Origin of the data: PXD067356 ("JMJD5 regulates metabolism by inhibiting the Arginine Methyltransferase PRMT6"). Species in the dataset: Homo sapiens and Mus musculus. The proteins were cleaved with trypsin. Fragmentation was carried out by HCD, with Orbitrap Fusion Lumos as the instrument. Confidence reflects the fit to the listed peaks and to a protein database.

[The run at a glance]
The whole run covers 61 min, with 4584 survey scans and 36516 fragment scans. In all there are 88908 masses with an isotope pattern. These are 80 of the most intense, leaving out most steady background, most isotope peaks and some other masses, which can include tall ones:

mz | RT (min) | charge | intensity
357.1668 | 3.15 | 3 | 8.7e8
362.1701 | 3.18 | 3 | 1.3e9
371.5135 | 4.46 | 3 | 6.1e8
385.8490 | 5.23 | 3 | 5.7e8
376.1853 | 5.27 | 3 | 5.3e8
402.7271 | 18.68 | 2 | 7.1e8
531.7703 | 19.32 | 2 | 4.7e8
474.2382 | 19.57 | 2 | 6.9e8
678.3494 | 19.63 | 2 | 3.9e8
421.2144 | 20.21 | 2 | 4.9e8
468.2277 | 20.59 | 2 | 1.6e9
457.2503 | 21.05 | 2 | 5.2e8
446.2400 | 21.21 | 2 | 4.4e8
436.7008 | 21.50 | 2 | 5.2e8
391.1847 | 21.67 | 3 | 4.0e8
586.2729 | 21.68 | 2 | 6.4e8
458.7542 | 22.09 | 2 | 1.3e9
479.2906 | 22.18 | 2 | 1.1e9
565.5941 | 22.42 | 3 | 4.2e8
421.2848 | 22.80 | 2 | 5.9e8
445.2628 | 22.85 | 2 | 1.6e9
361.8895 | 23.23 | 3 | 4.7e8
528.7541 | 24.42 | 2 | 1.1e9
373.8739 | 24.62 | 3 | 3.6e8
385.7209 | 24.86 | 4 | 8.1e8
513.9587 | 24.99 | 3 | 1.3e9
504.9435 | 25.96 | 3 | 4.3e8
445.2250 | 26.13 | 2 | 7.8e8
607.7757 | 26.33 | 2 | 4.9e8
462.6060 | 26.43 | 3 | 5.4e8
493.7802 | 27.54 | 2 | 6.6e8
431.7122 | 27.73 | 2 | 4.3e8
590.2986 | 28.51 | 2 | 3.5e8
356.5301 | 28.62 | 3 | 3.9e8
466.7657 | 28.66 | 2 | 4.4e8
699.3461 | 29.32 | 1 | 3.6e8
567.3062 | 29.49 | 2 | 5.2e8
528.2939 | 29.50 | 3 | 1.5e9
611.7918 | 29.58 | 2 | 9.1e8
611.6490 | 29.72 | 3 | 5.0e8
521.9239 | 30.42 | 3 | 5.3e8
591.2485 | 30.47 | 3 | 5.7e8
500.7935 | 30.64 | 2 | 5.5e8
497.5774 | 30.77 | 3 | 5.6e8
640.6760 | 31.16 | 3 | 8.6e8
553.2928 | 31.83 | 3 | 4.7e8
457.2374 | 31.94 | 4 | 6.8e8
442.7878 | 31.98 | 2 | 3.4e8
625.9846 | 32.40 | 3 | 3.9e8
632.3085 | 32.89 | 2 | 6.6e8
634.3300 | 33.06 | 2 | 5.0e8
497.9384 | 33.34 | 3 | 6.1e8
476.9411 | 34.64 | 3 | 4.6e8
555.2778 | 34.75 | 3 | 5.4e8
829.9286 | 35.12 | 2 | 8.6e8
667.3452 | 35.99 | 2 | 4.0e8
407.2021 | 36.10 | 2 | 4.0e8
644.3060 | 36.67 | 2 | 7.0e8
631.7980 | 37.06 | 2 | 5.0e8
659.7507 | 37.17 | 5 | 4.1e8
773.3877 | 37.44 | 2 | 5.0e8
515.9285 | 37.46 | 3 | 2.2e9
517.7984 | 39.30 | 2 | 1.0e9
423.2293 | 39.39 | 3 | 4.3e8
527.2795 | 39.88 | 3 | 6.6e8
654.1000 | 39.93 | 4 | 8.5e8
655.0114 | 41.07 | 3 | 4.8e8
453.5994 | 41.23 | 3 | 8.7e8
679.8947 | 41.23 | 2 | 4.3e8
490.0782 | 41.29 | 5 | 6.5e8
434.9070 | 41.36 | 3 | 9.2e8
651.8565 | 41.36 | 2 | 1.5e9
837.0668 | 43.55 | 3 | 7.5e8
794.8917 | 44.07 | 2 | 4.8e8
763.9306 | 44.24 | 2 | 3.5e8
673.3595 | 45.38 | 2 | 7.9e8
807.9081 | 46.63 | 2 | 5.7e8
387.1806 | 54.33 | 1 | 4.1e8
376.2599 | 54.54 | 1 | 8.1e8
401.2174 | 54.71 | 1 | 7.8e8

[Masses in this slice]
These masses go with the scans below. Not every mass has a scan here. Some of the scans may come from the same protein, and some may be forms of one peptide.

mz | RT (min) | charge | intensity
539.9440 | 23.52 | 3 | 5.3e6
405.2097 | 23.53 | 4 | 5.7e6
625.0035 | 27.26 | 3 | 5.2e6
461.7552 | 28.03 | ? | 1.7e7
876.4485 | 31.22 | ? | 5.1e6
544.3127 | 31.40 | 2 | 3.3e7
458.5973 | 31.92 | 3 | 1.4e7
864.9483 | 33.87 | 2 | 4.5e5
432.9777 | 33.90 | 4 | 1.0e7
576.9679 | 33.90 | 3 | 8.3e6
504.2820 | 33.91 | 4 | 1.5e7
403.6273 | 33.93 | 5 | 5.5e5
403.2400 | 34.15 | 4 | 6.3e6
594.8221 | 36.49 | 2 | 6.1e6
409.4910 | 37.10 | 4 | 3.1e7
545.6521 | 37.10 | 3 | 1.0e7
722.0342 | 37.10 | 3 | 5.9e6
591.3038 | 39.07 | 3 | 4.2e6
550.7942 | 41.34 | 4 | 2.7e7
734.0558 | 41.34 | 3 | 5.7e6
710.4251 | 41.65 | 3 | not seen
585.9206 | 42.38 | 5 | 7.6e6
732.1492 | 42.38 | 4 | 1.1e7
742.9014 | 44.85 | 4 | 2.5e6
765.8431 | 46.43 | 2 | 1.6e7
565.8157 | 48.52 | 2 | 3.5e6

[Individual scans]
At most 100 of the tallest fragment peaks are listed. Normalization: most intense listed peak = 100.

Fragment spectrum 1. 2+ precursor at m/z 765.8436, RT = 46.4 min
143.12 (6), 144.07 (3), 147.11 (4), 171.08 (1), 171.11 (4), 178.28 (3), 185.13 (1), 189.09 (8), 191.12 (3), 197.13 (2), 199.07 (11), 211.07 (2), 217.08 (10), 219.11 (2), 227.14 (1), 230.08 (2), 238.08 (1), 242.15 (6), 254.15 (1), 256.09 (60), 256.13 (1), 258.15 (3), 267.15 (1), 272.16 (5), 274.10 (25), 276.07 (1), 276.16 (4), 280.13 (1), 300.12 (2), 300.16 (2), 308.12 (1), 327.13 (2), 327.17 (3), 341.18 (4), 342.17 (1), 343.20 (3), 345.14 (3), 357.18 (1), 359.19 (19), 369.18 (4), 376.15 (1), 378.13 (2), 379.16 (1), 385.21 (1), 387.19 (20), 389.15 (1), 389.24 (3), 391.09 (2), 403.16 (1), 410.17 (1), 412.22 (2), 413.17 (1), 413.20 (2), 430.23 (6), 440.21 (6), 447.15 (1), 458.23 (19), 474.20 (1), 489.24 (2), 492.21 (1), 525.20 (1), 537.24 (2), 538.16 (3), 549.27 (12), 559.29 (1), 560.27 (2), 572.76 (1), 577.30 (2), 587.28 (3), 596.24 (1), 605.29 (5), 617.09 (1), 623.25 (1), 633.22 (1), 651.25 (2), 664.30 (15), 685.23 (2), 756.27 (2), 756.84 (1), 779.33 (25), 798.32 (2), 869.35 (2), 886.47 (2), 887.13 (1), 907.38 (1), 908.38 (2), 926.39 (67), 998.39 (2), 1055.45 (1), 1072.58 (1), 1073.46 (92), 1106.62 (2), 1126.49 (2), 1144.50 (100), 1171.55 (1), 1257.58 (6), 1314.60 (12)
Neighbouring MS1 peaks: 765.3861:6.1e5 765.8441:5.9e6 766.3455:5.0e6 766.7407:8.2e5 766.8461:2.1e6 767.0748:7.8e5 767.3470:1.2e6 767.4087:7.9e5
Putative IDs:
1) DTGLAFFDDC[Carbamidomethyl]IEK	almost certain, 99%
From: DENN domain-containing protein 4C (DENND4C, Q5VZ89)
Annotated peaks: 143.12 [int GL-CO] | 147.11 [y1] | 171.11 [int GL] | 185.13 [int LA] | 189.09 [a2] | 191.12 [int AF-CO] | 199.07 [b2-H2O] | 217.08 [b2] | 219.11 [int AF] | 242.15 [int GLA] | 254.15 [int TGL-H2O] | 256.09 [b3-H2O] | 258.15 [y2-H2O] | 272.16 [int TGL] | 274.10 [b3] | 276.07 [int DC[Carbamidomethyl]] | 276.16 [y2] | 343.20 [int TGLA] | 359.19 [a4] | 369.18 [b4-H2O] | 378.13 [int FDD] | 387.19 [b4] | 389.15 [int DC[Carbamidomethyl]I] | 389.24 [y3] | 391.09 [int DDC[Carbamidomethyl]] | 403.16 [int C[Carbamidomethyl]IE] | 410.17 [int FFD] | 430.23 [a5] | 440.21 [b5-H2O] | 458.23 [b5] | 525.20 [int FFDD] | 537.24 [y8^2+] | 538.16 [int FDDC[Carbamidomethyl]] | 549.27 [y4] | 572.76 [y9^2+] | 577.30 [a6] | 587.28 [b6-H2O] | 605.29 [b6] | 664.30 [y5] | 756.84 [parent-H2O^2+] | 779.33 [y6] | 908.38 [y7-H2O] | 926.39 [y7] | 1055.45 [y8-H2O] | 1073.46 [y8] | 1126.49 [y9-H2O] | 1144.50 [y9] | 1257.58 [y10] | 1314.60 [y11]

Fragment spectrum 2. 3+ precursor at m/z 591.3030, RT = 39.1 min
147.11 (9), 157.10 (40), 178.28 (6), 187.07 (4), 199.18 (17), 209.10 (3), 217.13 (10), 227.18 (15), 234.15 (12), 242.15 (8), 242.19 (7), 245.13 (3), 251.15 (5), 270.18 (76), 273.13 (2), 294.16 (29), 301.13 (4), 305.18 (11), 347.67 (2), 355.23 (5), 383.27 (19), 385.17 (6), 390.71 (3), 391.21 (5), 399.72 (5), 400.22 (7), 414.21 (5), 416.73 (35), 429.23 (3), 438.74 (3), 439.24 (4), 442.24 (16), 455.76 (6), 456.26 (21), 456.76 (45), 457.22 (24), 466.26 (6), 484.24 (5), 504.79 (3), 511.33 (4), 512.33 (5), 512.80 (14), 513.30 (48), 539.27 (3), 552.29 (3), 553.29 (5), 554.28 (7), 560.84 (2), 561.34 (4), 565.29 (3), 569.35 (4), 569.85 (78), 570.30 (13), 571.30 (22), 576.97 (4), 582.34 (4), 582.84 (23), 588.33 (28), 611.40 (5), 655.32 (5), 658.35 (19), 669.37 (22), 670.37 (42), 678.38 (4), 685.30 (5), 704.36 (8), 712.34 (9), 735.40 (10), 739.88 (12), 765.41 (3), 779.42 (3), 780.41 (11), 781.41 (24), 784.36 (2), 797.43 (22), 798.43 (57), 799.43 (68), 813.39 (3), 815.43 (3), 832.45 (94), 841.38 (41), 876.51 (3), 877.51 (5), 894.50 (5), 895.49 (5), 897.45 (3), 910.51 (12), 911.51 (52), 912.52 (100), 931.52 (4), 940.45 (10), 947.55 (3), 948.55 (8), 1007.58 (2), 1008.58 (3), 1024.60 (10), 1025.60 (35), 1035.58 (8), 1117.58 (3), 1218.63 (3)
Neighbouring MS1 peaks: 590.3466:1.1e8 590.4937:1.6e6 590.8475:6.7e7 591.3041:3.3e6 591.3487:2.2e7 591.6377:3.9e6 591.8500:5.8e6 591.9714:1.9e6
Putative IDs:
1) [Carbamyl]-LHYPTGEVPFPRGMK	highly likely, 85%
From: DENN domain-containing protein 4C (DENND4C, Q5VZ89)
Annotated peaks: 147.11 [y1] | 157.10 [b1] | 294.16 [b2] | 347.67 [b6-H2O^2+] | 385.17 [int PTGE] | 416.73 [y7^2+] | 429.23 [a3] | 457.22 [b3] | 466.26 [y8^2+] | 484.24 [int PTGEV] | 539.27 [y14^3+] | 571.30 [y5-NH3] | 588.33 [y5] | 655.32 [b5] | 658.35 [y12^2+] | 712.34 [b6] | 735.40 [y6] | 739.88 [y13^2+] | 813.39 [b14^2+] | 815.43 [y7-NH3] | 832.45 [y7] | 841.38 [b7] | 931.52 [y8] | 940.45 [b8] | 1117.58 [y10] | 1218.63 [y11]

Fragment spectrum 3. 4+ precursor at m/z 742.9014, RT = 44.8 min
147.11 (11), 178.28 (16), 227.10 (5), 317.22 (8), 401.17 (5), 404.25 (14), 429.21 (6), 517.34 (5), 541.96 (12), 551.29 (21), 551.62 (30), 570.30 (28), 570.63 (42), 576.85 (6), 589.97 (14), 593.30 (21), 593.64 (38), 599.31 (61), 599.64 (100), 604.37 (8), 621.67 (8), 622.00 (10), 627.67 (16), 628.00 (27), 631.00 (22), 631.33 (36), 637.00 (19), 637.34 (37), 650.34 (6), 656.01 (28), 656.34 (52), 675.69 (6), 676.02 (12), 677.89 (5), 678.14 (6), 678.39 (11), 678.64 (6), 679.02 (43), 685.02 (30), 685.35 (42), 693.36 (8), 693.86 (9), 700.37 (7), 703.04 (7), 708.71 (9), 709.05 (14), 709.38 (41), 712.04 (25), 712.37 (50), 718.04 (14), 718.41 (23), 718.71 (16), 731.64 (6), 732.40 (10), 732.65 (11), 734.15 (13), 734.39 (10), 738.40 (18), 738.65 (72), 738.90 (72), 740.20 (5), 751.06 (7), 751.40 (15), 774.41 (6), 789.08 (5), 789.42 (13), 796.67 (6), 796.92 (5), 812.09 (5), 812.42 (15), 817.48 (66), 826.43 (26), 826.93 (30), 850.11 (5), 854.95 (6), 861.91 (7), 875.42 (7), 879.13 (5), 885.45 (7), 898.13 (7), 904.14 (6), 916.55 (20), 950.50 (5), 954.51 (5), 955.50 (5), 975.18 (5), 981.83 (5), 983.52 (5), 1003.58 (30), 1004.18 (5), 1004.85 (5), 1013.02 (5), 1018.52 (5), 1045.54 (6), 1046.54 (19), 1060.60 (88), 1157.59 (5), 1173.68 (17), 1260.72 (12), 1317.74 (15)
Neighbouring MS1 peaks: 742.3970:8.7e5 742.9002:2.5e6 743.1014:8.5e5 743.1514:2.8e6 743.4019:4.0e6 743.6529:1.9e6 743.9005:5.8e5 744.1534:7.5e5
Putative IDs: not identified

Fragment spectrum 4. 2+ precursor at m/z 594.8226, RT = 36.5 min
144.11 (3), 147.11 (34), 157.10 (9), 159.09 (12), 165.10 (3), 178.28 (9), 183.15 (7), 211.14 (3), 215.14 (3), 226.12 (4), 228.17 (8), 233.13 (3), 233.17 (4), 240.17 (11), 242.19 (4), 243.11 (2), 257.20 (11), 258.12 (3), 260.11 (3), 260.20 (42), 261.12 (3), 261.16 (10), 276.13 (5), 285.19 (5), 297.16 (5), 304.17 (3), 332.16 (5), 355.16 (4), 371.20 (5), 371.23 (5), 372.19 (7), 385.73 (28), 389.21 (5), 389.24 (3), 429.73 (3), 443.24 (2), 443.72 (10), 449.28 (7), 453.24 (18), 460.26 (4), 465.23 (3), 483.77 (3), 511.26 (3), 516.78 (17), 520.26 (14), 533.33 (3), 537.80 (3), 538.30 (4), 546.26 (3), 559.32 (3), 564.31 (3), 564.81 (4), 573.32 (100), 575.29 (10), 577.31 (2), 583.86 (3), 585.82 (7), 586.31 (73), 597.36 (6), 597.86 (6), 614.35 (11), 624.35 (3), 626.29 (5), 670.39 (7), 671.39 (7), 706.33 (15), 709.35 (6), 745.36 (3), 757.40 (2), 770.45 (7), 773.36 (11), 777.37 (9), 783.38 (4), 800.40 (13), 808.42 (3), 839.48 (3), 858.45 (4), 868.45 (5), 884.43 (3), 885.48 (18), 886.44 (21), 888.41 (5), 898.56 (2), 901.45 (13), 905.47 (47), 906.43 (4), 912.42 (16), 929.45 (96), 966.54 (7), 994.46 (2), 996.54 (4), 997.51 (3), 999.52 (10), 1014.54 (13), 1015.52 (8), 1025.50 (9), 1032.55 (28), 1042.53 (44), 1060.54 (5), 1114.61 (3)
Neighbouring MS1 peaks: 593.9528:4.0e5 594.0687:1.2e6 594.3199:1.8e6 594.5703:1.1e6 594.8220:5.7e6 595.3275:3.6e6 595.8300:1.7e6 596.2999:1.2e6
Putative IDs:
1) [Carbamyl]-LFDRPQELK	highly likely, 85%
From: DENN domain-containing protein 4C (DENND4C, Q5VZ89)
Annotated peaks: 147.11 [y1] | 157.10 [b1] | 226.12 [int PQ] | 242.19 [y2-H2O] | 260.20 [y2] | 304.17 [b2] | 355.16 [int PQE] | 371.23 [y3-H2O] | 385.73 [y6^2+] | 389.24 [y3] | 443.24 [y7^2+] | 465.23 [b7^2+] | 511.26 [int RPQE] | 516.78 [y8^2+] | 575.29 [b4] | 585.82 [parent-H2O^2+] | 586.31 [parent-NH3^2+] | 614.35 [y5] | 770.45 [y6] | 783.38 [b6-NH3] | 800.40 [b6] | 868.45 [y7-NH3] | 885.48 [y7] | 901.45 [a7] | 912.42 [b7-NH3] | 929.45 [b7] | 1014.54 [y8-H2O] | 1015.52 [y8-NH3] | 1025.50 [b8-NH3] | 1032.55 [y8] | 1042.53 [b8]

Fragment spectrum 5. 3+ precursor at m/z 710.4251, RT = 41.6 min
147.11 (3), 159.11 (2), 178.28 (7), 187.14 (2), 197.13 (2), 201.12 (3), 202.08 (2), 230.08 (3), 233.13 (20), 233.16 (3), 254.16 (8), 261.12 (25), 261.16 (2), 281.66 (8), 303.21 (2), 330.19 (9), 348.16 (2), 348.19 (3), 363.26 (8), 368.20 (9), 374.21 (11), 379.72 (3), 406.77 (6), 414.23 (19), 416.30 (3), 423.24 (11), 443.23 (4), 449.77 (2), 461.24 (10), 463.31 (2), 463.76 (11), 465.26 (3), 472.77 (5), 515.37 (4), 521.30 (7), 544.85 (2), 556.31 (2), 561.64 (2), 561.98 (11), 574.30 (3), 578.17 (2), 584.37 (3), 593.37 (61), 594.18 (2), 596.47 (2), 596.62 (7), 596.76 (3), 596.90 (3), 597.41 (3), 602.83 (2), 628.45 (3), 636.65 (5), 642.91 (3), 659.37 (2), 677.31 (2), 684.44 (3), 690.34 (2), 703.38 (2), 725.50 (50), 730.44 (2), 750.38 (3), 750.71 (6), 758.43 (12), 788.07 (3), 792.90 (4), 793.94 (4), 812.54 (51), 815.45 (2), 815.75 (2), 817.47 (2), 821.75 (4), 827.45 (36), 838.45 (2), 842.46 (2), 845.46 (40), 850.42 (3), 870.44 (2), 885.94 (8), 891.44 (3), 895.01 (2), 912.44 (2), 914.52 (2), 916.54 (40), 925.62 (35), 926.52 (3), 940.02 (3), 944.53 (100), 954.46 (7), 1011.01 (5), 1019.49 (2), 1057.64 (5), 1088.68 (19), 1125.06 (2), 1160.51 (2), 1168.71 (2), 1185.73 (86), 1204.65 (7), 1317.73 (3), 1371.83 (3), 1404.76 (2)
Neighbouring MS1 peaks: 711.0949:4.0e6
Putative IDs:
1) RPNPPPVSVPYLSPLVLRK	almost certain, 99%
From: DENN domain-containing protein 4C (DENND4C, Q5VZ89)
Annotated peaks: 147.11 [y1] | 197.13 [int PV] | 201.12 [int LS] | 233.13 [b4^2+] | 254.16 [b2] | 261.12 [int PY] | 281.66 [b5^2+] | 303.21 [y2] | 330.19 [b6^2+] | 363.26 [y6^2+] | 368.20 [b3] | 374.21 [int PYL] | 379.72 [b7^2+] | 406.77 [y7^2+] | 414.23 [b8-H2O^2+] | 416.30 [y3] | 423.24 [b8^2+] | 461.24 [int PYLS] | 463.31 [y8^2+] | 463.76 [b9-H2O^2+] | 465.26 [b4] | 472.77 [b9^2+] | 515.37 [y4] | 521.30 [b10^2+] | 544.85 [y9^2+] | 584.37 [y10-H2O^2+] | 593.37 [y10^2+] | 602.83 [b11^2+] | 628.45 [y5] | 642.91 [y11^2+] | 725.50 [y6] | 730.44 [a7] | 758.43 [b7] | 812.54 [y7] | 817.47 [a8] | 827.45 [b8-H2O] | 845.46 [b8] | 916.54 [a9] | 925.62 [y8] | 926.52 [b9-H2O] | 944.53 [b9] | 1088.68 [y9] | 1168.71 [y10-NH3] | 1185.73 [y10] | 1204.65 [b11] | 1317.73 [b12] | 1371.83 [y12] | 1404.76 [b13]

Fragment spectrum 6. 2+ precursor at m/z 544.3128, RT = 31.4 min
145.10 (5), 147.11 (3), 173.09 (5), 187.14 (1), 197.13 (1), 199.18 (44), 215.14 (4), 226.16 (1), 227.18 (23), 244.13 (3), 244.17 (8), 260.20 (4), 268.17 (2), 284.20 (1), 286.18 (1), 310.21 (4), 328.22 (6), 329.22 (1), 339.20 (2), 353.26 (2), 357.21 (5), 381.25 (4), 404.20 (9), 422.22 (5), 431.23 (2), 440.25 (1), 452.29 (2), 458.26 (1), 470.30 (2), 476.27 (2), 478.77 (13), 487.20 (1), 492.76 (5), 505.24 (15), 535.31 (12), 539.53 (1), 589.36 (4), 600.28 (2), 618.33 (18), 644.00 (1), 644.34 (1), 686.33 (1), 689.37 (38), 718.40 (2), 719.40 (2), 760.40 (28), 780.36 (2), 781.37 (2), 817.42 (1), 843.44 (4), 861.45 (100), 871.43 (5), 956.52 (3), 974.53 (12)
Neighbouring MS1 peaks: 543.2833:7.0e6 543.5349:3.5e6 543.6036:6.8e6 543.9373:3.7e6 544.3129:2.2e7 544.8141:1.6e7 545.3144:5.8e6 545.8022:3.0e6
Putative IDs:
1) ILTAALTC[Carbamidomethyl]PK	almost certain, 99%
From: DENN domain-containing protein 4C (DENND4C, Q5VZ89)
Annotated peaks: 145.10 [int TA-CO] | 147.11 [y1] | 173.09 [int TA] | 187.14 [int LT-CO] | 197.13 [int LT-H2O] | 199.18 [a2] | 215.14 [int LT] | 226.16 [y2-H2O] | 227.18 [b2] | 244.13 [int TAA] | 244.17 [y2] | 268.17 [int LTA-H2O] | 286.18 [int LTA] | 310.21 [b3-H2O] | 328.22 [b3] | 357.21 [int LTAA] | 381.25 [b4-H2O] | 404.20 [y3] | 422.22 [y8-H2O^2+] | 431.23 [y8^2+] | 452.29 [b5-H2O] | 470.30 [b5] | 478.77 [y9-H2O^2+] | 505.24 [y4] | 535.31 [parent-H2O^2+] | 618.33 [y5] | 689.37 [y6] | 760.40 [y7] | 843.44 [y8-H2O] | 861.45 [y8] | 956.52 [y9-H2O] | 974.53 [y9]
Probably co-isolated: AQLHDTNMELTDLK, charge 3, m/z 543.60; its peaks: 260.20 [y2] | 476.27 [y4] | 589.36 [y5] | 718.40 [y6] | 780.36 [b7]

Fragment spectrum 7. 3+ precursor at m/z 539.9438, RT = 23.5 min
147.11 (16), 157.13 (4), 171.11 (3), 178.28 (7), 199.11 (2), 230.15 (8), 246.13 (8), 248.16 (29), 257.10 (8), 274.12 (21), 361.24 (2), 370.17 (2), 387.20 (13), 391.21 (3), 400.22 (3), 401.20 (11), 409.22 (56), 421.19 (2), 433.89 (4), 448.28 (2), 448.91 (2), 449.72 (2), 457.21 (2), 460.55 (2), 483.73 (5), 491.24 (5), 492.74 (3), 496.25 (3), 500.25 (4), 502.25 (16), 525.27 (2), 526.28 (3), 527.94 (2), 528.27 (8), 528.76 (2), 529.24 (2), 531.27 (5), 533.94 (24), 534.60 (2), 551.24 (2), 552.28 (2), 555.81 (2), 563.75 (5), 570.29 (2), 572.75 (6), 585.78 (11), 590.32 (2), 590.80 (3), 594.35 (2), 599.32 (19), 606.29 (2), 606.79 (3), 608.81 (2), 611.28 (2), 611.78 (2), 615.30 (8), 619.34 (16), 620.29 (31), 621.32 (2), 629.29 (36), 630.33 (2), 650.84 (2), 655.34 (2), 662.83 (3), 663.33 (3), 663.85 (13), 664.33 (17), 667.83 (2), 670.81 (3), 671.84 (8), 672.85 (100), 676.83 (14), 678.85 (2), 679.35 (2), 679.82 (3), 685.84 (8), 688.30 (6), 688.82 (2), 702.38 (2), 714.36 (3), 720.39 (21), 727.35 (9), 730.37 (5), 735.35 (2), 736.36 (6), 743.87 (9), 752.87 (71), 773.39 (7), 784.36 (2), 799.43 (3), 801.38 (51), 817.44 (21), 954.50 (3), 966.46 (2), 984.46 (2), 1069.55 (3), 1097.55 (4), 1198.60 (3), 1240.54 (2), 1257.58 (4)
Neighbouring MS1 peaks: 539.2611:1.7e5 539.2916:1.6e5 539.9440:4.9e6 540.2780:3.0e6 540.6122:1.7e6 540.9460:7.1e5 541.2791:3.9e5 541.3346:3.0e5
Putative IDs:
1) LC[Carbamidomethyl]FSRHPTGNSITK	almost certain, 99%
From: DENN domain-containing protein 4C (DENND4C, Q5VZ89)
Annotated peaks: 147.11 [y1] | 171.11 [int PT-CO] | 199.11 [int PT] | 230.15 [y2-H2O] | 246.13 [a2] | 248.16 [y2] | 274.12 [b2] | 361.24 [y3] | 370.17 [int PTGN] | 391.21 [int FSR] | 400.22 [y8-H2O^2+] | 401.20 [b6^2+] | 409.22 [y8^2+] | 421.19 [b3] | 448.28 [y4] | 448.91 [y12^3+] | 449.72 [b7^2+] | 457.21 [int PTGNS] | 491.24 [b8-H2O^2+] | 500.25 [b8^2+] | 502.25 [y13^3+] | 528.27 [int FSRH] | 528.76 [b9^2+] | 533.94 [parent-H2O^3+] | 551.24 [int C[Carbamidomethyl]FSR] | 555.81 [y10^2+] | 570.29 [int PTGNSI] | 585.78 [b10^2+] | 590.32 [y11-H2O^2+] | 590.80 [y11-NH3^2+] | 599.32 [y11^2+] | 619.34 [y6] | 620.29 [b11-H2O^2+] | 629.29 [b11^2+] | 663.85 [y12-H2O^2+] | 672.85 [y12^2+] | 676.83 [b12-H2O^2+] | 685.84 [b12^2+] | 702.38 [y7-H2O] | 720.39 [y7] | 727.35 [b13-H2O^2+] | 736.36 [b13^2+] | 743.87 [y13-H2O^2+] | 752.87 [y13^2+] | 773.39 [a6] | 784.36 [b6-NH3] | 799.43 [y8-H2O] | 801.38 [b6] | 817.44 [y8] | 954.50 [y9] | 1257.58 [b11]

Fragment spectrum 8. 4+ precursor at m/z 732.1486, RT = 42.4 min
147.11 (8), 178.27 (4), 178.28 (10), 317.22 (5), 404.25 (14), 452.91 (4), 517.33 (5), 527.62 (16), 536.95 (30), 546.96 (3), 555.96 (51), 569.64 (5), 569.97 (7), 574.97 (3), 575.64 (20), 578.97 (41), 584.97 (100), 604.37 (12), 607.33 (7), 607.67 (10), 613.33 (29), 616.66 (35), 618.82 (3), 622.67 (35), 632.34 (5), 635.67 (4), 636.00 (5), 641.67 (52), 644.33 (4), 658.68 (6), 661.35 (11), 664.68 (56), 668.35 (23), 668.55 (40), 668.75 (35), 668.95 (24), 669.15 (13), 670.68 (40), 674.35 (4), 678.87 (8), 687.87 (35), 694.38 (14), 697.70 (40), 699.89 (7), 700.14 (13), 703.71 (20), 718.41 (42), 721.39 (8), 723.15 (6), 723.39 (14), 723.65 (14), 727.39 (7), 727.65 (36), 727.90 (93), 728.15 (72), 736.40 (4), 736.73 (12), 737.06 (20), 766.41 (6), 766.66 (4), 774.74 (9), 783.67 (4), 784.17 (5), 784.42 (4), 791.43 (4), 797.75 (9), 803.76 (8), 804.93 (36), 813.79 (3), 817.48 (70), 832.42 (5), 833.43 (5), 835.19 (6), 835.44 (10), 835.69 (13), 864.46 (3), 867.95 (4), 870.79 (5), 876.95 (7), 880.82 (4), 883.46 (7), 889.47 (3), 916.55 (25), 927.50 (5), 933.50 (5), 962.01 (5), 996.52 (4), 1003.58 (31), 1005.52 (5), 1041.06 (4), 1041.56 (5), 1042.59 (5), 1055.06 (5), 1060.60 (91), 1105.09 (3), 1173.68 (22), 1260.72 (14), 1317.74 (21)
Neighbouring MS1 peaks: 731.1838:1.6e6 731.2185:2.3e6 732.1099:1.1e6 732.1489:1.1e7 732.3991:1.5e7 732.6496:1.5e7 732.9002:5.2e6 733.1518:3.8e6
Putative IDs:
1) ERSTSLSALVRSSPHGSLGSVVNSLSGLK	almost certain, 99%
From: DENN domain-containing protein 4C (DENND4C, Q5VZ89)
Annotated peaks: 147.11 [y1] | 317.22 [y3] | 404.25 [y4] | 517.33 [y5] | 536.95 [b15^3+] | 546.96 [y17^3+] | 555.96 [b16^3+] | 584.97 [b17^3+] | 604.37 [y6] | 622.67 [b18^3+] | 641.67 [b19^3+] | 670.68 [b20^3+] | 674.35 [b6] | 678.87 [b13-H2O^2+] | 687.87 [b13^2+] | 699.89 [y28^4+] | 700.14 [y28^4+ iso1] | 703.71 [b21^3+] | 718.41 [y7] | 727.39 [b14-H2O^2+] | 727.65 [parent-H2O^4+] | 727.90 [y15^2+] | 736.40 [b14^2+] | 736.73 [b22^3+] | 737.06 [b22^3+ iso1] | 774.74 [b23^3+] | 803.76 [b24^3+] | 804.93 [b15^2+] | 817.48 [y8] | 832.42 [b8] | 833.43 [b16^2+] | 867.95 [b17-H2O^2+] | 876.95 [b17^2+] | 880.82 [y27^3+] | 889.47 [b27^3+] | 916.55 [y9] | 933.50 [b18^2+] | 962.01 [b19^2+] | 996.52 [b20-H2O^2+] | 1003.58 [y10] | 1005.52 [b20^2+] | 1042.59 [y11-H2O] | 1055.06 [b21^2+] | 1060.60 [y11] | 1173.68 [y12] | 1260.72 [y13] | 1317.74 [y14]

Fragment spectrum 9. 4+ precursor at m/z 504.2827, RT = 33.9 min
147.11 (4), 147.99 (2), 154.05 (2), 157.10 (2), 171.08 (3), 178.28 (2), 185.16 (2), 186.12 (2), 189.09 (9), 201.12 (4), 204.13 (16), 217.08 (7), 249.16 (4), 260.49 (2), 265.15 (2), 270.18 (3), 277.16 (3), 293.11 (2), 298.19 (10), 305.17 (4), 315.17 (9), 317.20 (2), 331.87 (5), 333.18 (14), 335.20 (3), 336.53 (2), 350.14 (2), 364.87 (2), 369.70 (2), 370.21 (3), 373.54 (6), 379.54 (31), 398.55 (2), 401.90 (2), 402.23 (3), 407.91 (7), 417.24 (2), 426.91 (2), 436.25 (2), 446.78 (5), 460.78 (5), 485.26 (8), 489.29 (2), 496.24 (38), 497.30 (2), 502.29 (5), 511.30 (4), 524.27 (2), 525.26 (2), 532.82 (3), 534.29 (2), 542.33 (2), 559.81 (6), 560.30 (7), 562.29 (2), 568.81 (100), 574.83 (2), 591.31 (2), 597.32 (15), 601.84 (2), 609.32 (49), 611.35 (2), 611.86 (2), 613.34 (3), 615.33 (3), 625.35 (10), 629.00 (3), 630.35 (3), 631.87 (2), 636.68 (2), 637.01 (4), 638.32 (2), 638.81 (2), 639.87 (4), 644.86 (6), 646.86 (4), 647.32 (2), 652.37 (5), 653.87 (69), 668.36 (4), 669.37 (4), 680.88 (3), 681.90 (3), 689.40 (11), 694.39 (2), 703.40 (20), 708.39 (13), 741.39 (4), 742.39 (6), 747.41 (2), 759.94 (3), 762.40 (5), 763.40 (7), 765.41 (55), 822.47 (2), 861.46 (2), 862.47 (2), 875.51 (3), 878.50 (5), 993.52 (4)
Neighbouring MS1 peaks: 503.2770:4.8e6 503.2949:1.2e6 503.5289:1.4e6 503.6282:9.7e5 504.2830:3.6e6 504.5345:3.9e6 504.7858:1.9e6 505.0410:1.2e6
Putative IDs:
1) RGRDKPPLTDIGVLYEGK	almost certain, 99%
From: DENN domain-containing protein 4C (DENND4C, Q5VZ89)
Annotated peaks: 147.11 [y1] | 157.10 [int GV] | 186.12 [y2-H2O] | 189.09 [int TD-CO] | 204.13 [y2] | 217.08 [int TD] | 249.16 [int LY-CO] | 270.18 [int IGV] | 277.16 [int LY] | 293.11 [int YE] | 305.17 [y5^2+] | 315.17 [y3-H2O] | 333.18 [y3] | 350.14 [int YEG] | 379.54 [b10^3+] | 417.24 [b11^3+] | 436.25 [b12^3+] | 460.78 [b8^2+] | 485.26 [b4] | 496.24 [y4] | 502.29 [b9-H2O^2+] | 511.30 [b9^2+] | 524.27 [int PPLTD] | 559.81 [b10-H2O^2+] | 560.30 [b10-NH3^2+] | 568.81 [b10^2+] | 591.31 [y5-H2O] | 597.32 [int PLTDIG] | 609.32 [y5] | 625.35 [b11^2+] | 644.86 [b12-H2O^2+] | 653.87 [b12^2+] | 694.39 [b13-H2O^2+] | 703.40 [b13^2+] | 708.39 [y6] | 747.41 [y7-H2O] | 759.94 [b14^2+] | 765.41 [y7] | 878.50 [y8] | 993.52 [y9]

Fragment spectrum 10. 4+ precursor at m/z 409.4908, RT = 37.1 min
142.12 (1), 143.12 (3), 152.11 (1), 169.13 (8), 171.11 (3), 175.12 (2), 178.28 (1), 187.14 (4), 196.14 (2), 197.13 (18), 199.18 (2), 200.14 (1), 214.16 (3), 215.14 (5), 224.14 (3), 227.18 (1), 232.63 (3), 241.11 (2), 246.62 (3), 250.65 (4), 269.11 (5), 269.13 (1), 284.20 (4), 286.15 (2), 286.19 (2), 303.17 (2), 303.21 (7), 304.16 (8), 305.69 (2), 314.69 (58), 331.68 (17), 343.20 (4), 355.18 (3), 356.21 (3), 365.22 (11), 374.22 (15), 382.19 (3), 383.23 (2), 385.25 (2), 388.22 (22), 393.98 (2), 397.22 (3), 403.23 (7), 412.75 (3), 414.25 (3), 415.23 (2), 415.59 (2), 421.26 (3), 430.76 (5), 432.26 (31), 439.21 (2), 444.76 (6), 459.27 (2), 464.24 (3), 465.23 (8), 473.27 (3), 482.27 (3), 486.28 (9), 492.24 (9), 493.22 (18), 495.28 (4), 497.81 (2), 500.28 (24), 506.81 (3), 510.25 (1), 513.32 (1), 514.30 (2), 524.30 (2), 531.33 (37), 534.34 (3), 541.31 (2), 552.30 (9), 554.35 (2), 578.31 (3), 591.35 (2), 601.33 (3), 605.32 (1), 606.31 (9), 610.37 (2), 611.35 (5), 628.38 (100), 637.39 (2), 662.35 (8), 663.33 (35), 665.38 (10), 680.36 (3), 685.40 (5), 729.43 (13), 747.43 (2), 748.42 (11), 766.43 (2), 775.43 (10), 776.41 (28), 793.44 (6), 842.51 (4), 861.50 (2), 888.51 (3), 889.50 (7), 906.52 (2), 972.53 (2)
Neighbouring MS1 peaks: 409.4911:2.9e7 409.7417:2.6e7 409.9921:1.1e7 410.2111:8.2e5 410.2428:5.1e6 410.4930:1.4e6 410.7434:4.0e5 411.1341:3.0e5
Putative IDs:
1) QLMHLGLLTPVERK	almost certain, 99%
From: DENN domain-containing protein 4C (DENND4C, Q5VZ89)
Annotated peaks: 143.12 [int LG-CO] | 169.13 [int PV-CO] | 171.11 [int LG] | 187.14 [int LT-CO] | 197.13 [int PV] | 199.18 [int LL-CO] | 214.16 [a2] | 215.14 [int LT] | 224.14 [b2-H2O] | 227.18 [int LL] | 241.11 [int MH-CO] | 246.62 [b4-H2O^2+] | 269.11 [int MH] | 284.20 [int LGL] | 286.15 [int ER] | 286.19 [y2-NH3] | 303.17 [b5-H2O^2+] | 303.21 [y2] | 305.69 [y5-H2O^2+] | 314.69 [y5^2+] | 331.68 [b6-H2O^2+] | 355.18 [b3-H2O] | 356.21 [y6-H2O^2+] | 365.22 [y6^2+] | 382.19 [int LMH] | 385.25 [int GLLT] | 388.22 [b7-H2O^2+] | 397.22 [b7^2+] | 412.75 [y7-H2O^2+] | 414.25 [y3-H2O] | 415.23 [y3-NH3] | 421.26 [int HLGL] | 432.26 [y3] | 439.21 [int MHLG] | 444.76 [b8-H2O^2+] | 482.27 [int PVER] | 492.24 [b4-H2O] | 493.22 [b4-NH3] | 495.28 [b9-H2O^2+] | 497.81 [y9-H2O^2+] | 506.81 [y9^2+] | 510.25 [b4] | 513.32 [y4-H2O] | 514.30 [y4-NH3] | 531.33 [y4] | 554.35 [y10-H2O^2+] | 605.32 [b5-H2O] | 606.31 [b5-NH3] | 610.37 [y5-H2O] | 611.35 [y5-NH3] | 628.38 [y5] | 662.35 [b6-H2O] | 663.33 [b6-NH3] | 680.36 [b6] | 729.43 [y6] | 775.43 [b7-H2O] | 776.41 [b7-NH3] | 793.44 [b7] | 842.51 [y7] | 888.51 [b8-H2O] | 889.50 [b8-NH3] | 906.52 [b8]

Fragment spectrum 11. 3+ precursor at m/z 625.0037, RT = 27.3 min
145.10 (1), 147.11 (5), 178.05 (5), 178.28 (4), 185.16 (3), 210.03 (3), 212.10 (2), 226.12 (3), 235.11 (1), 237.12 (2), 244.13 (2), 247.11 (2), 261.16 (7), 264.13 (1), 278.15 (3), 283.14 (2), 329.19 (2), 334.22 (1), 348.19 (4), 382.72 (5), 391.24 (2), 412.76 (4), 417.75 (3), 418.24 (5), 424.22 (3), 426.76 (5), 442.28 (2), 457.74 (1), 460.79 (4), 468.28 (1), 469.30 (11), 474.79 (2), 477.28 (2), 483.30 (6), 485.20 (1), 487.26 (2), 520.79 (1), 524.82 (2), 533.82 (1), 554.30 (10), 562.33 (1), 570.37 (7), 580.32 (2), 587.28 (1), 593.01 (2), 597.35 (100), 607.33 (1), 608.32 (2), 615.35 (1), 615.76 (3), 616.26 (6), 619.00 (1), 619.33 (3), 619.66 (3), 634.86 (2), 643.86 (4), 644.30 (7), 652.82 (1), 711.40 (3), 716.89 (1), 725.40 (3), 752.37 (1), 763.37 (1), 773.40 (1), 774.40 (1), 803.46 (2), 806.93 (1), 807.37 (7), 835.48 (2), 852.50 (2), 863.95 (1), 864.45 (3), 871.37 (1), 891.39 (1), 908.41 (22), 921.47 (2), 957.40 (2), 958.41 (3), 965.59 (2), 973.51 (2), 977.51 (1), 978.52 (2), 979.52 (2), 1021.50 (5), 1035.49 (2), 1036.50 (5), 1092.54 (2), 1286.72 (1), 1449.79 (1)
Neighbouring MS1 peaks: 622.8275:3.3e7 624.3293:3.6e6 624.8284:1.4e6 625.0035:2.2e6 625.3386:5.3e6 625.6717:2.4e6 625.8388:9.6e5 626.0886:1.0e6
Putative IDs:
1) TARIKPNAITYGYYNK	almost certain, 99%
From: DENN domain-containing protein 4C (DENND4C, Q5VZ89)
Annotated peaks: 145.10 [a2] | 147.11 [y1] | 244.13 [y2-NH3] | 261.16 [y2] | 283.14 [int PNA] | 329.19 [b3] | 334.22 [b6^2+] | 382.72 [b7-NH3^2+] | 391.24 [b7^2+] | 417.75 [b8-H2O^2+] | 418.24 [b8-NH3^2+] | 424.22 [y3] | 426.76 [b8^2+] | 442.28 [b4] | 474.79 [b9-NH3^2+] | 483.30 [b9^2+] | 485.20 [int TYGY] | 524.82 [b10-H2O^2+] | 533.82 [b10^2+] | 570.37 [b5] | 587.28 [y4] | 615.35 [b11^2+] | 619.00 [parent-H2O^3+] | 619.33 [parent-NH3^3+] | 619.66 [parent-NH3^3+ iso1] | 634.86 [b12-H2O^2+] | 643.86 [b12^2+] | 644.30 [y5] | 716.89 [b13-NH3^2+] | 725.40 [b13^2+] | 806.93 [b14^2+] | 807.37 [y6] | 835.48 [b8-NH3] | 852.50 [b8] | 863.95 [b15^2+] | 891.39 [y7-NH3] | 908.41 [y7] | 965.59 [b9] | 1021.50 [y8] | 1092.54 [y9] | 1286.72 [b12] | 1449.79 [b13]

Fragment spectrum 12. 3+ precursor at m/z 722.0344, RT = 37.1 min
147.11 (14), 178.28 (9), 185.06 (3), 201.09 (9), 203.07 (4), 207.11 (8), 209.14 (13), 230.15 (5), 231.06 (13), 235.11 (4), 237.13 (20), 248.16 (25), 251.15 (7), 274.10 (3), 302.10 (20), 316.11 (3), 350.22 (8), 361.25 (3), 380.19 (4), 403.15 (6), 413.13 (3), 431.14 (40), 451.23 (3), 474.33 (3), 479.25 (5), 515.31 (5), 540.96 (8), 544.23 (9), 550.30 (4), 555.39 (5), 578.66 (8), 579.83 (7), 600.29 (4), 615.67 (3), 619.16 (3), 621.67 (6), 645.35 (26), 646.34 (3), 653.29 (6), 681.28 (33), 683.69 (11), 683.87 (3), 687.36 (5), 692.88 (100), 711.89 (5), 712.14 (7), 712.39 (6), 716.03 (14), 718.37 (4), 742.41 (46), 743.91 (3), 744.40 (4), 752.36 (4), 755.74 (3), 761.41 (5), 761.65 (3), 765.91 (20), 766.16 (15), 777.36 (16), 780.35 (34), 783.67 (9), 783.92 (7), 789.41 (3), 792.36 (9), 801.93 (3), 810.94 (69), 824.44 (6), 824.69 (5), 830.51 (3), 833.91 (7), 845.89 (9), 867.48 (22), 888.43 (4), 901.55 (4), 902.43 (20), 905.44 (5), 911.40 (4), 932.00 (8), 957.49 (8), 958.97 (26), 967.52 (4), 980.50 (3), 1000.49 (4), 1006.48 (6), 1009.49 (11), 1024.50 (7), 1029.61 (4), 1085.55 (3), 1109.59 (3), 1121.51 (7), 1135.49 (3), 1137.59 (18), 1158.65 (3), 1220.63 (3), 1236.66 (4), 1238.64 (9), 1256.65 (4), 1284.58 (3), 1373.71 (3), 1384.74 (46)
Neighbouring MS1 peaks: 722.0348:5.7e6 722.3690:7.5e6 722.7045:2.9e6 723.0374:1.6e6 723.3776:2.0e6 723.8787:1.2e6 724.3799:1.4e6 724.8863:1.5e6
Putative IDs:
1) DDAEIHVPEEQAARELITK	almost certain, 99%
From: DENN domain-containing protein 4C (DENND4C, Q5VZ89)
Annotated peaks: 147.11 [y1] | 201.09 [int AE] | 203.07 [a2] | 209.14 [int HV-CO] | 230.15 [y2-H2O] | 231.06 [b2] | 237.13 [int HV] | 248.16 [y2] | 251.15 [int IH] | 274.10 [a3] | 302.10 [b3] | 316.11 [int DAE] | 350.22 [int IHV] | 361.25 [y3] | 380.19 [int EIH] | 403.15 [a4] | 413.13 [b4-H2O] | 431.14 [b4] | 451.23 [int AEIH] | 474.33 [y4] | 515.31 [y9^2+] | 544.23 [b5] | 579.83 [y10^2+] | 621.67 [y16^3+] | 645.35 [y17^3+] | 653.29 [a6] | 681.28 [b6] | 683.69 [y18^3+] | 683.87 [y12-H2O^2+] | 692.88 [y12^2+] | 716.03 [parent-H2O^3+] | 742.41 [y13^2+] | 752.36 [a7] | 780.35 [b7] | 801.93 [y14-H2O^2+] | 810.94 [y14^2+] | 830.51 [y7] | 845.89 [b15^2+] | 867.48 [y15^2+] | 901.55 [y8] | 902.43 [b16^2+] | 932.00 [y16^2+] | 958.97 [b17^2+] | 967.52 [y17^2+] | 1000.49 [b18-H2O^2+] | 1009.49 [b18^2+] | 1029.61 [y9] | 1135.49 [b10] | 1158.65 [y10] | 1384.74 [y12]

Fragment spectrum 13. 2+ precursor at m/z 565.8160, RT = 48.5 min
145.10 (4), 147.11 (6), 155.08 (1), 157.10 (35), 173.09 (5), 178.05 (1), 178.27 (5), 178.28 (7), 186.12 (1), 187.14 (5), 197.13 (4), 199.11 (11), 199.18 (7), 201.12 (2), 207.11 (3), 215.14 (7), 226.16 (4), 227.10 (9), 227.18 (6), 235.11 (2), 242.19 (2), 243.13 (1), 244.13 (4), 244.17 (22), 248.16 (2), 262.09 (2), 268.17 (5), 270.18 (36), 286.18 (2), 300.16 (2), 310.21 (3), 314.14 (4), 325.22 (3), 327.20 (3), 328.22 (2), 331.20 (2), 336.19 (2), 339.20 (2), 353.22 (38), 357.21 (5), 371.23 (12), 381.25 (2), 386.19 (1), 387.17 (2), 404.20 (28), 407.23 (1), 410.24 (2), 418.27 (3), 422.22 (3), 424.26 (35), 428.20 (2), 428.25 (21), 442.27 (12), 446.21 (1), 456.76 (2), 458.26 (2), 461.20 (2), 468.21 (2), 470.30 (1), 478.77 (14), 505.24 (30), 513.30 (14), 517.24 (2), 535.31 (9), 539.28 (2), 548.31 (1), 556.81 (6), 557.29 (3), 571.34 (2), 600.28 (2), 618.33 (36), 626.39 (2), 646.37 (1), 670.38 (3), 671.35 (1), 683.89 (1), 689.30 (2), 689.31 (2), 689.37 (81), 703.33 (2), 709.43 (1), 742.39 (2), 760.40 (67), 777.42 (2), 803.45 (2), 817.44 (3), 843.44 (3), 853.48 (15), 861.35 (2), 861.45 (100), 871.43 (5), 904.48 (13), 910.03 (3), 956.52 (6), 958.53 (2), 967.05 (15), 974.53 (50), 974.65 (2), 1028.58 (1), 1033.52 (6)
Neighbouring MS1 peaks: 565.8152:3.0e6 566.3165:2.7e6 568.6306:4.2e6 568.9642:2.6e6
Against scan 6, this peptide measures about 43.01 Da heavier. Shared peaks include that scan's y2, y3, y4, y5, y6, y7, y8 and y9. Shifted by that mass: scan 6's b2 to 270.18, b3 to 371.23, b5 to 513.30.
Putative IDs:
1) [Carbamyl]-ILTAALTC[Carbamidomethyl]PK	highly likely, 90%
From: DENN domain-containing protein 4C (DENND4C, Q5VZ89)
Annotated peaks: 145.10 [int TA-CO] | 147.11 [y1] | 155.08 [int TA-H2O] | 157.10 [b1] | 173.09 [int TA] | 187.14 [int LT-CO] | 197.13 [int LT-H2O] | 215.14 [int LT] | 226.16 [y2-H2O] | 242.19 [a2] | 244.13 [int TAA] | 244.17 [y2] | 262.09 [int TC[Carbamidomethyl]] | 268.17 [int LTA-H2O] | 270.18 [b2] | 286.18 [int LTA] | 353.22 [b3-H2O] | 357.21 [int LTAA] | 371.23 [b3] | 386.19 [y3-H2O] | 387.17 [y3-NH3] | 404.20 [y3] | 422.22 [y8-H2O^2+] | 424.26 [b4-H2O] | 442.27 [b4] | 446.21 [int ALTC[Carbamidomethyl]] | 478.77 [y9-H2O^2+] | 505.24 [y4] | 513.30 [b5] | 556.81 [parent-H2O^2+] | 618.33 [y5] | 626.39 [b6] | 671.35 [y6-H2O] | 689.37 [y6] | 709.43 [b7-H2O] | 742.39 [y7-H2O] | 760.40 [y7] | 843.44 [y8-H2O] | 861.45 [y8] | 956.52 [y9-H2O] | 974.53 [y9]

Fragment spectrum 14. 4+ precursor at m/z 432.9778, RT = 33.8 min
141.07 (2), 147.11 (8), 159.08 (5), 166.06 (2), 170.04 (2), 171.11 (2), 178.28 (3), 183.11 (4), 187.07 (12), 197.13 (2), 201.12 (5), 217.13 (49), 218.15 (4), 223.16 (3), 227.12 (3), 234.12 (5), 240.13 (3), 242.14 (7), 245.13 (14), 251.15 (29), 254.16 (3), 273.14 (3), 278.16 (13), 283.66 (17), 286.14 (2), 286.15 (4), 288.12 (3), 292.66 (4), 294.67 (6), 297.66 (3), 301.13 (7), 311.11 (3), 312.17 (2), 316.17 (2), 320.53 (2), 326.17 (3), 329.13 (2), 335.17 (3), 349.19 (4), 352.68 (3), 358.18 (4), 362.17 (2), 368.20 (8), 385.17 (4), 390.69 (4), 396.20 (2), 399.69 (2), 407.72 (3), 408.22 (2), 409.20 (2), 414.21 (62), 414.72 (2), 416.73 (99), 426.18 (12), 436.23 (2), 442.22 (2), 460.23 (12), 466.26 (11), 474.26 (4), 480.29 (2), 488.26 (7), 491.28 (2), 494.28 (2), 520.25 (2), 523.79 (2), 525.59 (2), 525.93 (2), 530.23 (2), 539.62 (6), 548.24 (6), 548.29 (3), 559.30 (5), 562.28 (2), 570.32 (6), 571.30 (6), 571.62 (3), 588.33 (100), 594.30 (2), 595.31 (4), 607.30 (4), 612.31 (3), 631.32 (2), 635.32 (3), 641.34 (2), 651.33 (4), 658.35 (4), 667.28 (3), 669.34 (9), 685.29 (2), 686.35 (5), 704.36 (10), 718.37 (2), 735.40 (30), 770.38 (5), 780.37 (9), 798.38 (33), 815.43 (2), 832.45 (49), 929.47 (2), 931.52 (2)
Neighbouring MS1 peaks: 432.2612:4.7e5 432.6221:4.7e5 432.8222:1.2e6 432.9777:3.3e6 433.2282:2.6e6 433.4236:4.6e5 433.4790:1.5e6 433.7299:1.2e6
Against scan 2, the neutral mass is about 43.01 Da lighter. Shared peaks include scan 2's y1, y5, y6, y7, y7^2+, y8, y8^2+ and y12^2+. Moved by the same mass: that scan's b2 to 251.15, b3 to 414.21, b5 to 612.31, b6 to 669.34, b7 to 798.38.
Putative IDs:
1) LHYPTGEVPFPRGMK	almost certain, 99%
From: DENN domain-containing protein 4C (DENND4C, Q5VZ89)
Annotated peaks: 141.07 [int TG-H2O] | 147.11 [y1] | 159.08 [int TG] | 187.07 [int GE] | 197.13 [int VP] | 217.13 [int PF-CO] | 223.16 [a2] | 245.13 [int PF] | 251.15 [b2] | 254.16 [int PR] | 273.14 [int HY-CO] | 278.16 [y2] | 286.14 [int GEV] | 286.15 [y5-NH3^2+] | 288.12 [int TGE] | 294.67 [y5^2+] | 297.66 [b5-H2O^2+] | 301.13 [int HY] | 326.17 [b6-H2O^2+] | 335.17 [y3] | 362.17 [int YPT] | 368.20 [y6^2+] | 385.17 [int PTGE] | 390.69 [b7-H2O^2+] | 396.20 [b3-H2O] | 399.69 [b7^2+] | 408.22 [y7-NH3^2+] | 414.21 [b3] | 416.73 [y7^2+] | 442.22 [int PRGM] | 466.26 [y8^2+] | 491.28 [y4] | 559.30 [y10^2+] | 562.28 [b10-H2O^2+] | 571.30 [y5-NH3] | 588.33 [y5] | 594.30 [b5-H2O] | 612.31 [b5] | 641.34 [a6] | 651.33 [b6-H2O] | 658.35 [y12^2+] | 669.34 [b6] | 686.35 [int PFPRGM] | 718.37 [y6-NH3] | 735.40 [y6] | 770.38 [a7] | 780.37 [b7-H2O] | 798.38 [b7] | 815.43 [y7-NH3] | 832.45 [y7] | 931.52 [y8]

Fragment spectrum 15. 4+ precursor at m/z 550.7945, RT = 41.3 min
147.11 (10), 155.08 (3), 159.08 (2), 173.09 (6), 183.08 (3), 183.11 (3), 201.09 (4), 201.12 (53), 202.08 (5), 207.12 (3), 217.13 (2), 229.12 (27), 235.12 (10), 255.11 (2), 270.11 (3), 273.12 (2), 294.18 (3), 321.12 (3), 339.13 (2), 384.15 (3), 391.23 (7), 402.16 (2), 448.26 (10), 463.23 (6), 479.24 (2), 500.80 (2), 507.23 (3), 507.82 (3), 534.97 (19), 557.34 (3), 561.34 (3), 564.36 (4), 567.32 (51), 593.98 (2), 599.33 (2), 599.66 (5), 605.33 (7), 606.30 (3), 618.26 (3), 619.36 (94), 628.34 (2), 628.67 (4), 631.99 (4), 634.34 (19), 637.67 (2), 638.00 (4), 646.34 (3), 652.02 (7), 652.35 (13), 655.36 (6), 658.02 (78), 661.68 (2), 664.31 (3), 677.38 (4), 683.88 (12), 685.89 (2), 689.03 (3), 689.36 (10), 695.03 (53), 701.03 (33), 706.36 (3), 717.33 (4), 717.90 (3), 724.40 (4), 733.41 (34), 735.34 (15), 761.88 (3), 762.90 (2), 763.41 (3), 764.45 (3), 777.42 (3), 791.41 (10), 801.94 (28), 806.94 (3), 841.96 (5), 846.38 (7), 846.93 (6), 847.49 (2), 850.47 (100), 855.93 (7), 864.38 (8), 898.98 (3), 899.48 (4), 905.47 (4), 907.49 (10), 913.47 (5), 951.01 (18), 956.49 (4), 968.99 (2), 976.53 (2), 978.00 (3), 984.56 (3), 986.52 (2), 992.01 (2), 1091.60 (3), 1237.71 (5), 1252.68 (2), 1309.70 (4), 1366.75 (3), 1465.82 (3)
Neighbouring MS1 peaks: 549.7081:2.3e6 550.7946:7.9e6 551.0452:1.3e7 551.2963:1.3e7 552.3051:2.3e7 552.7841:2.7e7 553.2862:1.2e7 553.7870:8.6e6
Putative IDs:
1) VEASNPHVEPRFLYLGPFK	almost certain, 99%
From: Cadherin-6 (Cdh6, P97326, Mus musculus)
Annotated peaks: 147.11 [y1] | 155.08 [int GP] | 159.08 [int AS] | 173.09 [int EA-CO] | 183.08 [int EA-H2O] | 201.09 [int EA] | 201.12 [a2] | 202.08 [int SN] | 207.12 [int PH-CO] | 229.12 [b2] | 235.12 [int PH] | 255.11 [int ASN-H2O] | 273.12 [int ASN] | 294.18 [y2] | 391.23 [y3] | 402.16 [int EASN] | 448.26 [y4] | 463.23 [int PHVE] | 534.97 [y13^3+] | 561.34 [y5] | 567.32 [y14^3+] | 605.33 [y15^3+] | 619.36 [y10^2+] | 634.34 [y16^3+] | 658.02 [y17^3+] | 677.38 [int PRFLY] | 683.88 [y11^2+] | 701.03 [y18^3+] | 717.33 [b7-H2O] | 724.40 [y6] | 733.41 [y12^2+] | 735.34 [b7] | 801.94 [y13^2+] | 841.96 [y14-NH3^2+] | 850.47 [y14^2+] | 898.98 [y15-NH3^2+] | 899.48 [y15-NH3^2+ iso1] | 905.47 [b16^2+] | 907.49 [y15^2+] | 951.01 [y16^2+] | 984.56 [y8] | 986.52 [y17^2+] | 1237.71 [y10] | 1366.75 [y11] | 1465.82 [y12]

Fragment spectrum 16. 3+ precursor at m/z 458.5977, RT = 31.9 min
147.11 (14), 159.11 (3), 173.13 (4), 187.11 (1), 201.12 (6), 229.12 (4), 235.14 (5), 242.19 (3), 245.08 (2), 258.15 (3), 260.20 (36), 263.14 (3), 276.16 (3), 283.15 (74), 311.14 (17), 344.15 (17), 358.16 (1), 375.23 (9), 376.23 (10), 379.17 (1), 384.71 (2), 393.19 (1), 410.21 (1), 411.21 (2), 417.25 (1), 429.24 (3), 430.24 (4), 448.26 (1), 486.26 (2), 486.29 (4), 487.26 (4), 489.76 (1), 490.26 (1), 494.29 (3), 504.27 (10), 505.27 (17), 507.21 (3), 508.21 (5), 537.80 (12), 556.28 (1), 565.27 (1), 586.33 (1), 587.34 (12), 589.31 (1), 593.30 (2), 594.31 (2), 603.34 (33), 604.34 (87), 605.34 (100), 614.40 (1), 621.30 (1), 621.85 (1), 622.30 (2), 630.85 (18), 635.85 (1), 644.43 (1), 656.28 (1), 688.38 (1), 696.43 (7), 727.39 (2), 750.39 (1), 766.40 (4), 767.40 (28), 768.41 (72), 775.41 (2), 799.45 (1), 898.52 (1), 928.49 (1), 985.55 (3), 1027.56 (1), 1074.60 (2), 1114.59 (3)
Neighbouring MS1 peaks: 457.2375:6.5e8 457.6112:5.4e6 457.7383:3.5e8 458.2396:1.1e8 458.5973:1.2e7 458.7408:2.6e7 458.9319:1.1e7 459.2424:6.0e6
Putative IDs:
1) LSVSGPHPLPIEK	almost certain, 99%
From: DENN domain-containing protein 4C (DENND4C, Q5VZ89)
Annotated peaks: 147.11 [y1] | 173.13 [a2] | 201.12 [b2] | 258.15 [y2-H2O] | 276.16 [y2] | 379.17 [int SGPH] | 417.25 [y7^2+] | 486.29 [y4] | 494.29 [y9^2+] | 537.80 [y10^2+] | 587.34 [y11^2+] | 605.34 [b12-H2O^2+] | 621.85 [y12-H2O^2+] | 630.85 [y12^2+] | 696.43 [y6] | 775.41 [b8] | 985.55 [b10] | 1074.60 [y10]

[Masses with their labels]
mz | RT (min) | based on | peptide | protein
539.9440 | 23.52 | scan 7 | LC[Carbamidomethyl]FSRHPTGNSITK | DENND4C
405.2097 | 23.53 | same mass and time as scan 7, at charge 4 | LC[Carbamidomethyl]FSRHPTGNSITK | DENND4C
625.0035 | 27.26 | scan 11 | TARIKPNAITYGYYNK | DENND4C
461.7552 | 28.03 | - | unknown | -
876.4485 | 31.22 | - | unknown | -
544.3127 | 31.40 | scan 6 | ILTAALTC[Carbamidomethyl]PK | DENND4C
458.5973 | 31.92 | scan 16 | LSVSGPHPLPIEK | DENND4C
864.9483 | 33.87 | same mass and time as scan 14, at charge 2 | LHYPTGEVPFPRGMK | DENND4C
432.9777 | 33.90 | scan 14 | LHYPTGEVPFPRGMK | DENND4C
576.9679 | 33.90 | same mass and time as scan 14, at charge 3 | LHYPTGEVPFPRGMK | DENND4C
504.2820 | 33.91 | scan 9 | RGRDKPPLTDIGVLYEGK | DENND4C
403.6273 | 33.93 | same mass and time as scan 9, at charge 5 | RGRDKPPLTDIGVLYEGK | DENND4C
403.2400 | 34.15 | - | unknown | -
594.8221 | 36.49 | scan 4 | [Carbamyl]-LFDRPQELK | DENND4C
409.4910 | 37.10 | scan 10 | QLMHLGLLTPVERK | DENND4C
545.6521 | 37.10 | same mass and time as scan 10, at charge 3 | QLMHLGLLTPVERK | DENND4C
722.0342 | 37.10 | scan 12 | DDAEIHVPEEQAARELITK | DENND4C
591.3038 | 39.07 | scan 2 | [Carbamyl]-LHYPTGEVPFPRGMK | DENND4C
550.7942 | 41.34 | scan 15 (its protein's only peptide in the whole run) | VEASNPHVEPRFLYLGPFK | Cdh6 (rests on one peptide)
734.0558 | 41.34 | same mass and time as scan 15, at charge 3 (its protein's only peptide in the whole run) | VEASNPHVEPRFLYLGPFK | Cdh6 (rests on one peptide)
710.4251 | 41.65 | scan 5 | RPNPPPVSVPYLSPLVLRK | DENND4C
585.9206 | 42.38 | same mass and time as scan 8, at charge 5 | ERSTSLSALVRSSPHGSLGSVVNSLSGLK | DENND4C
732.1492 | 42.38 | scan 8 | ERSTSLSALVRSSPHGSLGSVVNSLSGLK | DENND4C
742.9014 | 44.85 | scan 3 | unknown | -
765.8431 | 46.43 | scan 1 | DTGLAFFDDC[Carbamidomethyl]IEK | DENND4C
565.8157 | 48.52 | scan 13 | [Carbamyl]-ILTAALTC[Carbamidomethyl]PK | DENND4C

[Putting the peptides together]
- Scans 1, 2, 4, 5, 6, 7, 8, 9, 10, 11, 12, 13, 14 and 16: 12 peptides of DENN domain-containing protein 4C (DENND4C, Q5VZ89). These scans cover residues 91-108, 288-301, 335-347, 639-651, 718-740, 848-863, 928-946, 1079-1088, 1321-1349, 1445-1459 and 1677-1695 of its 1909 residues.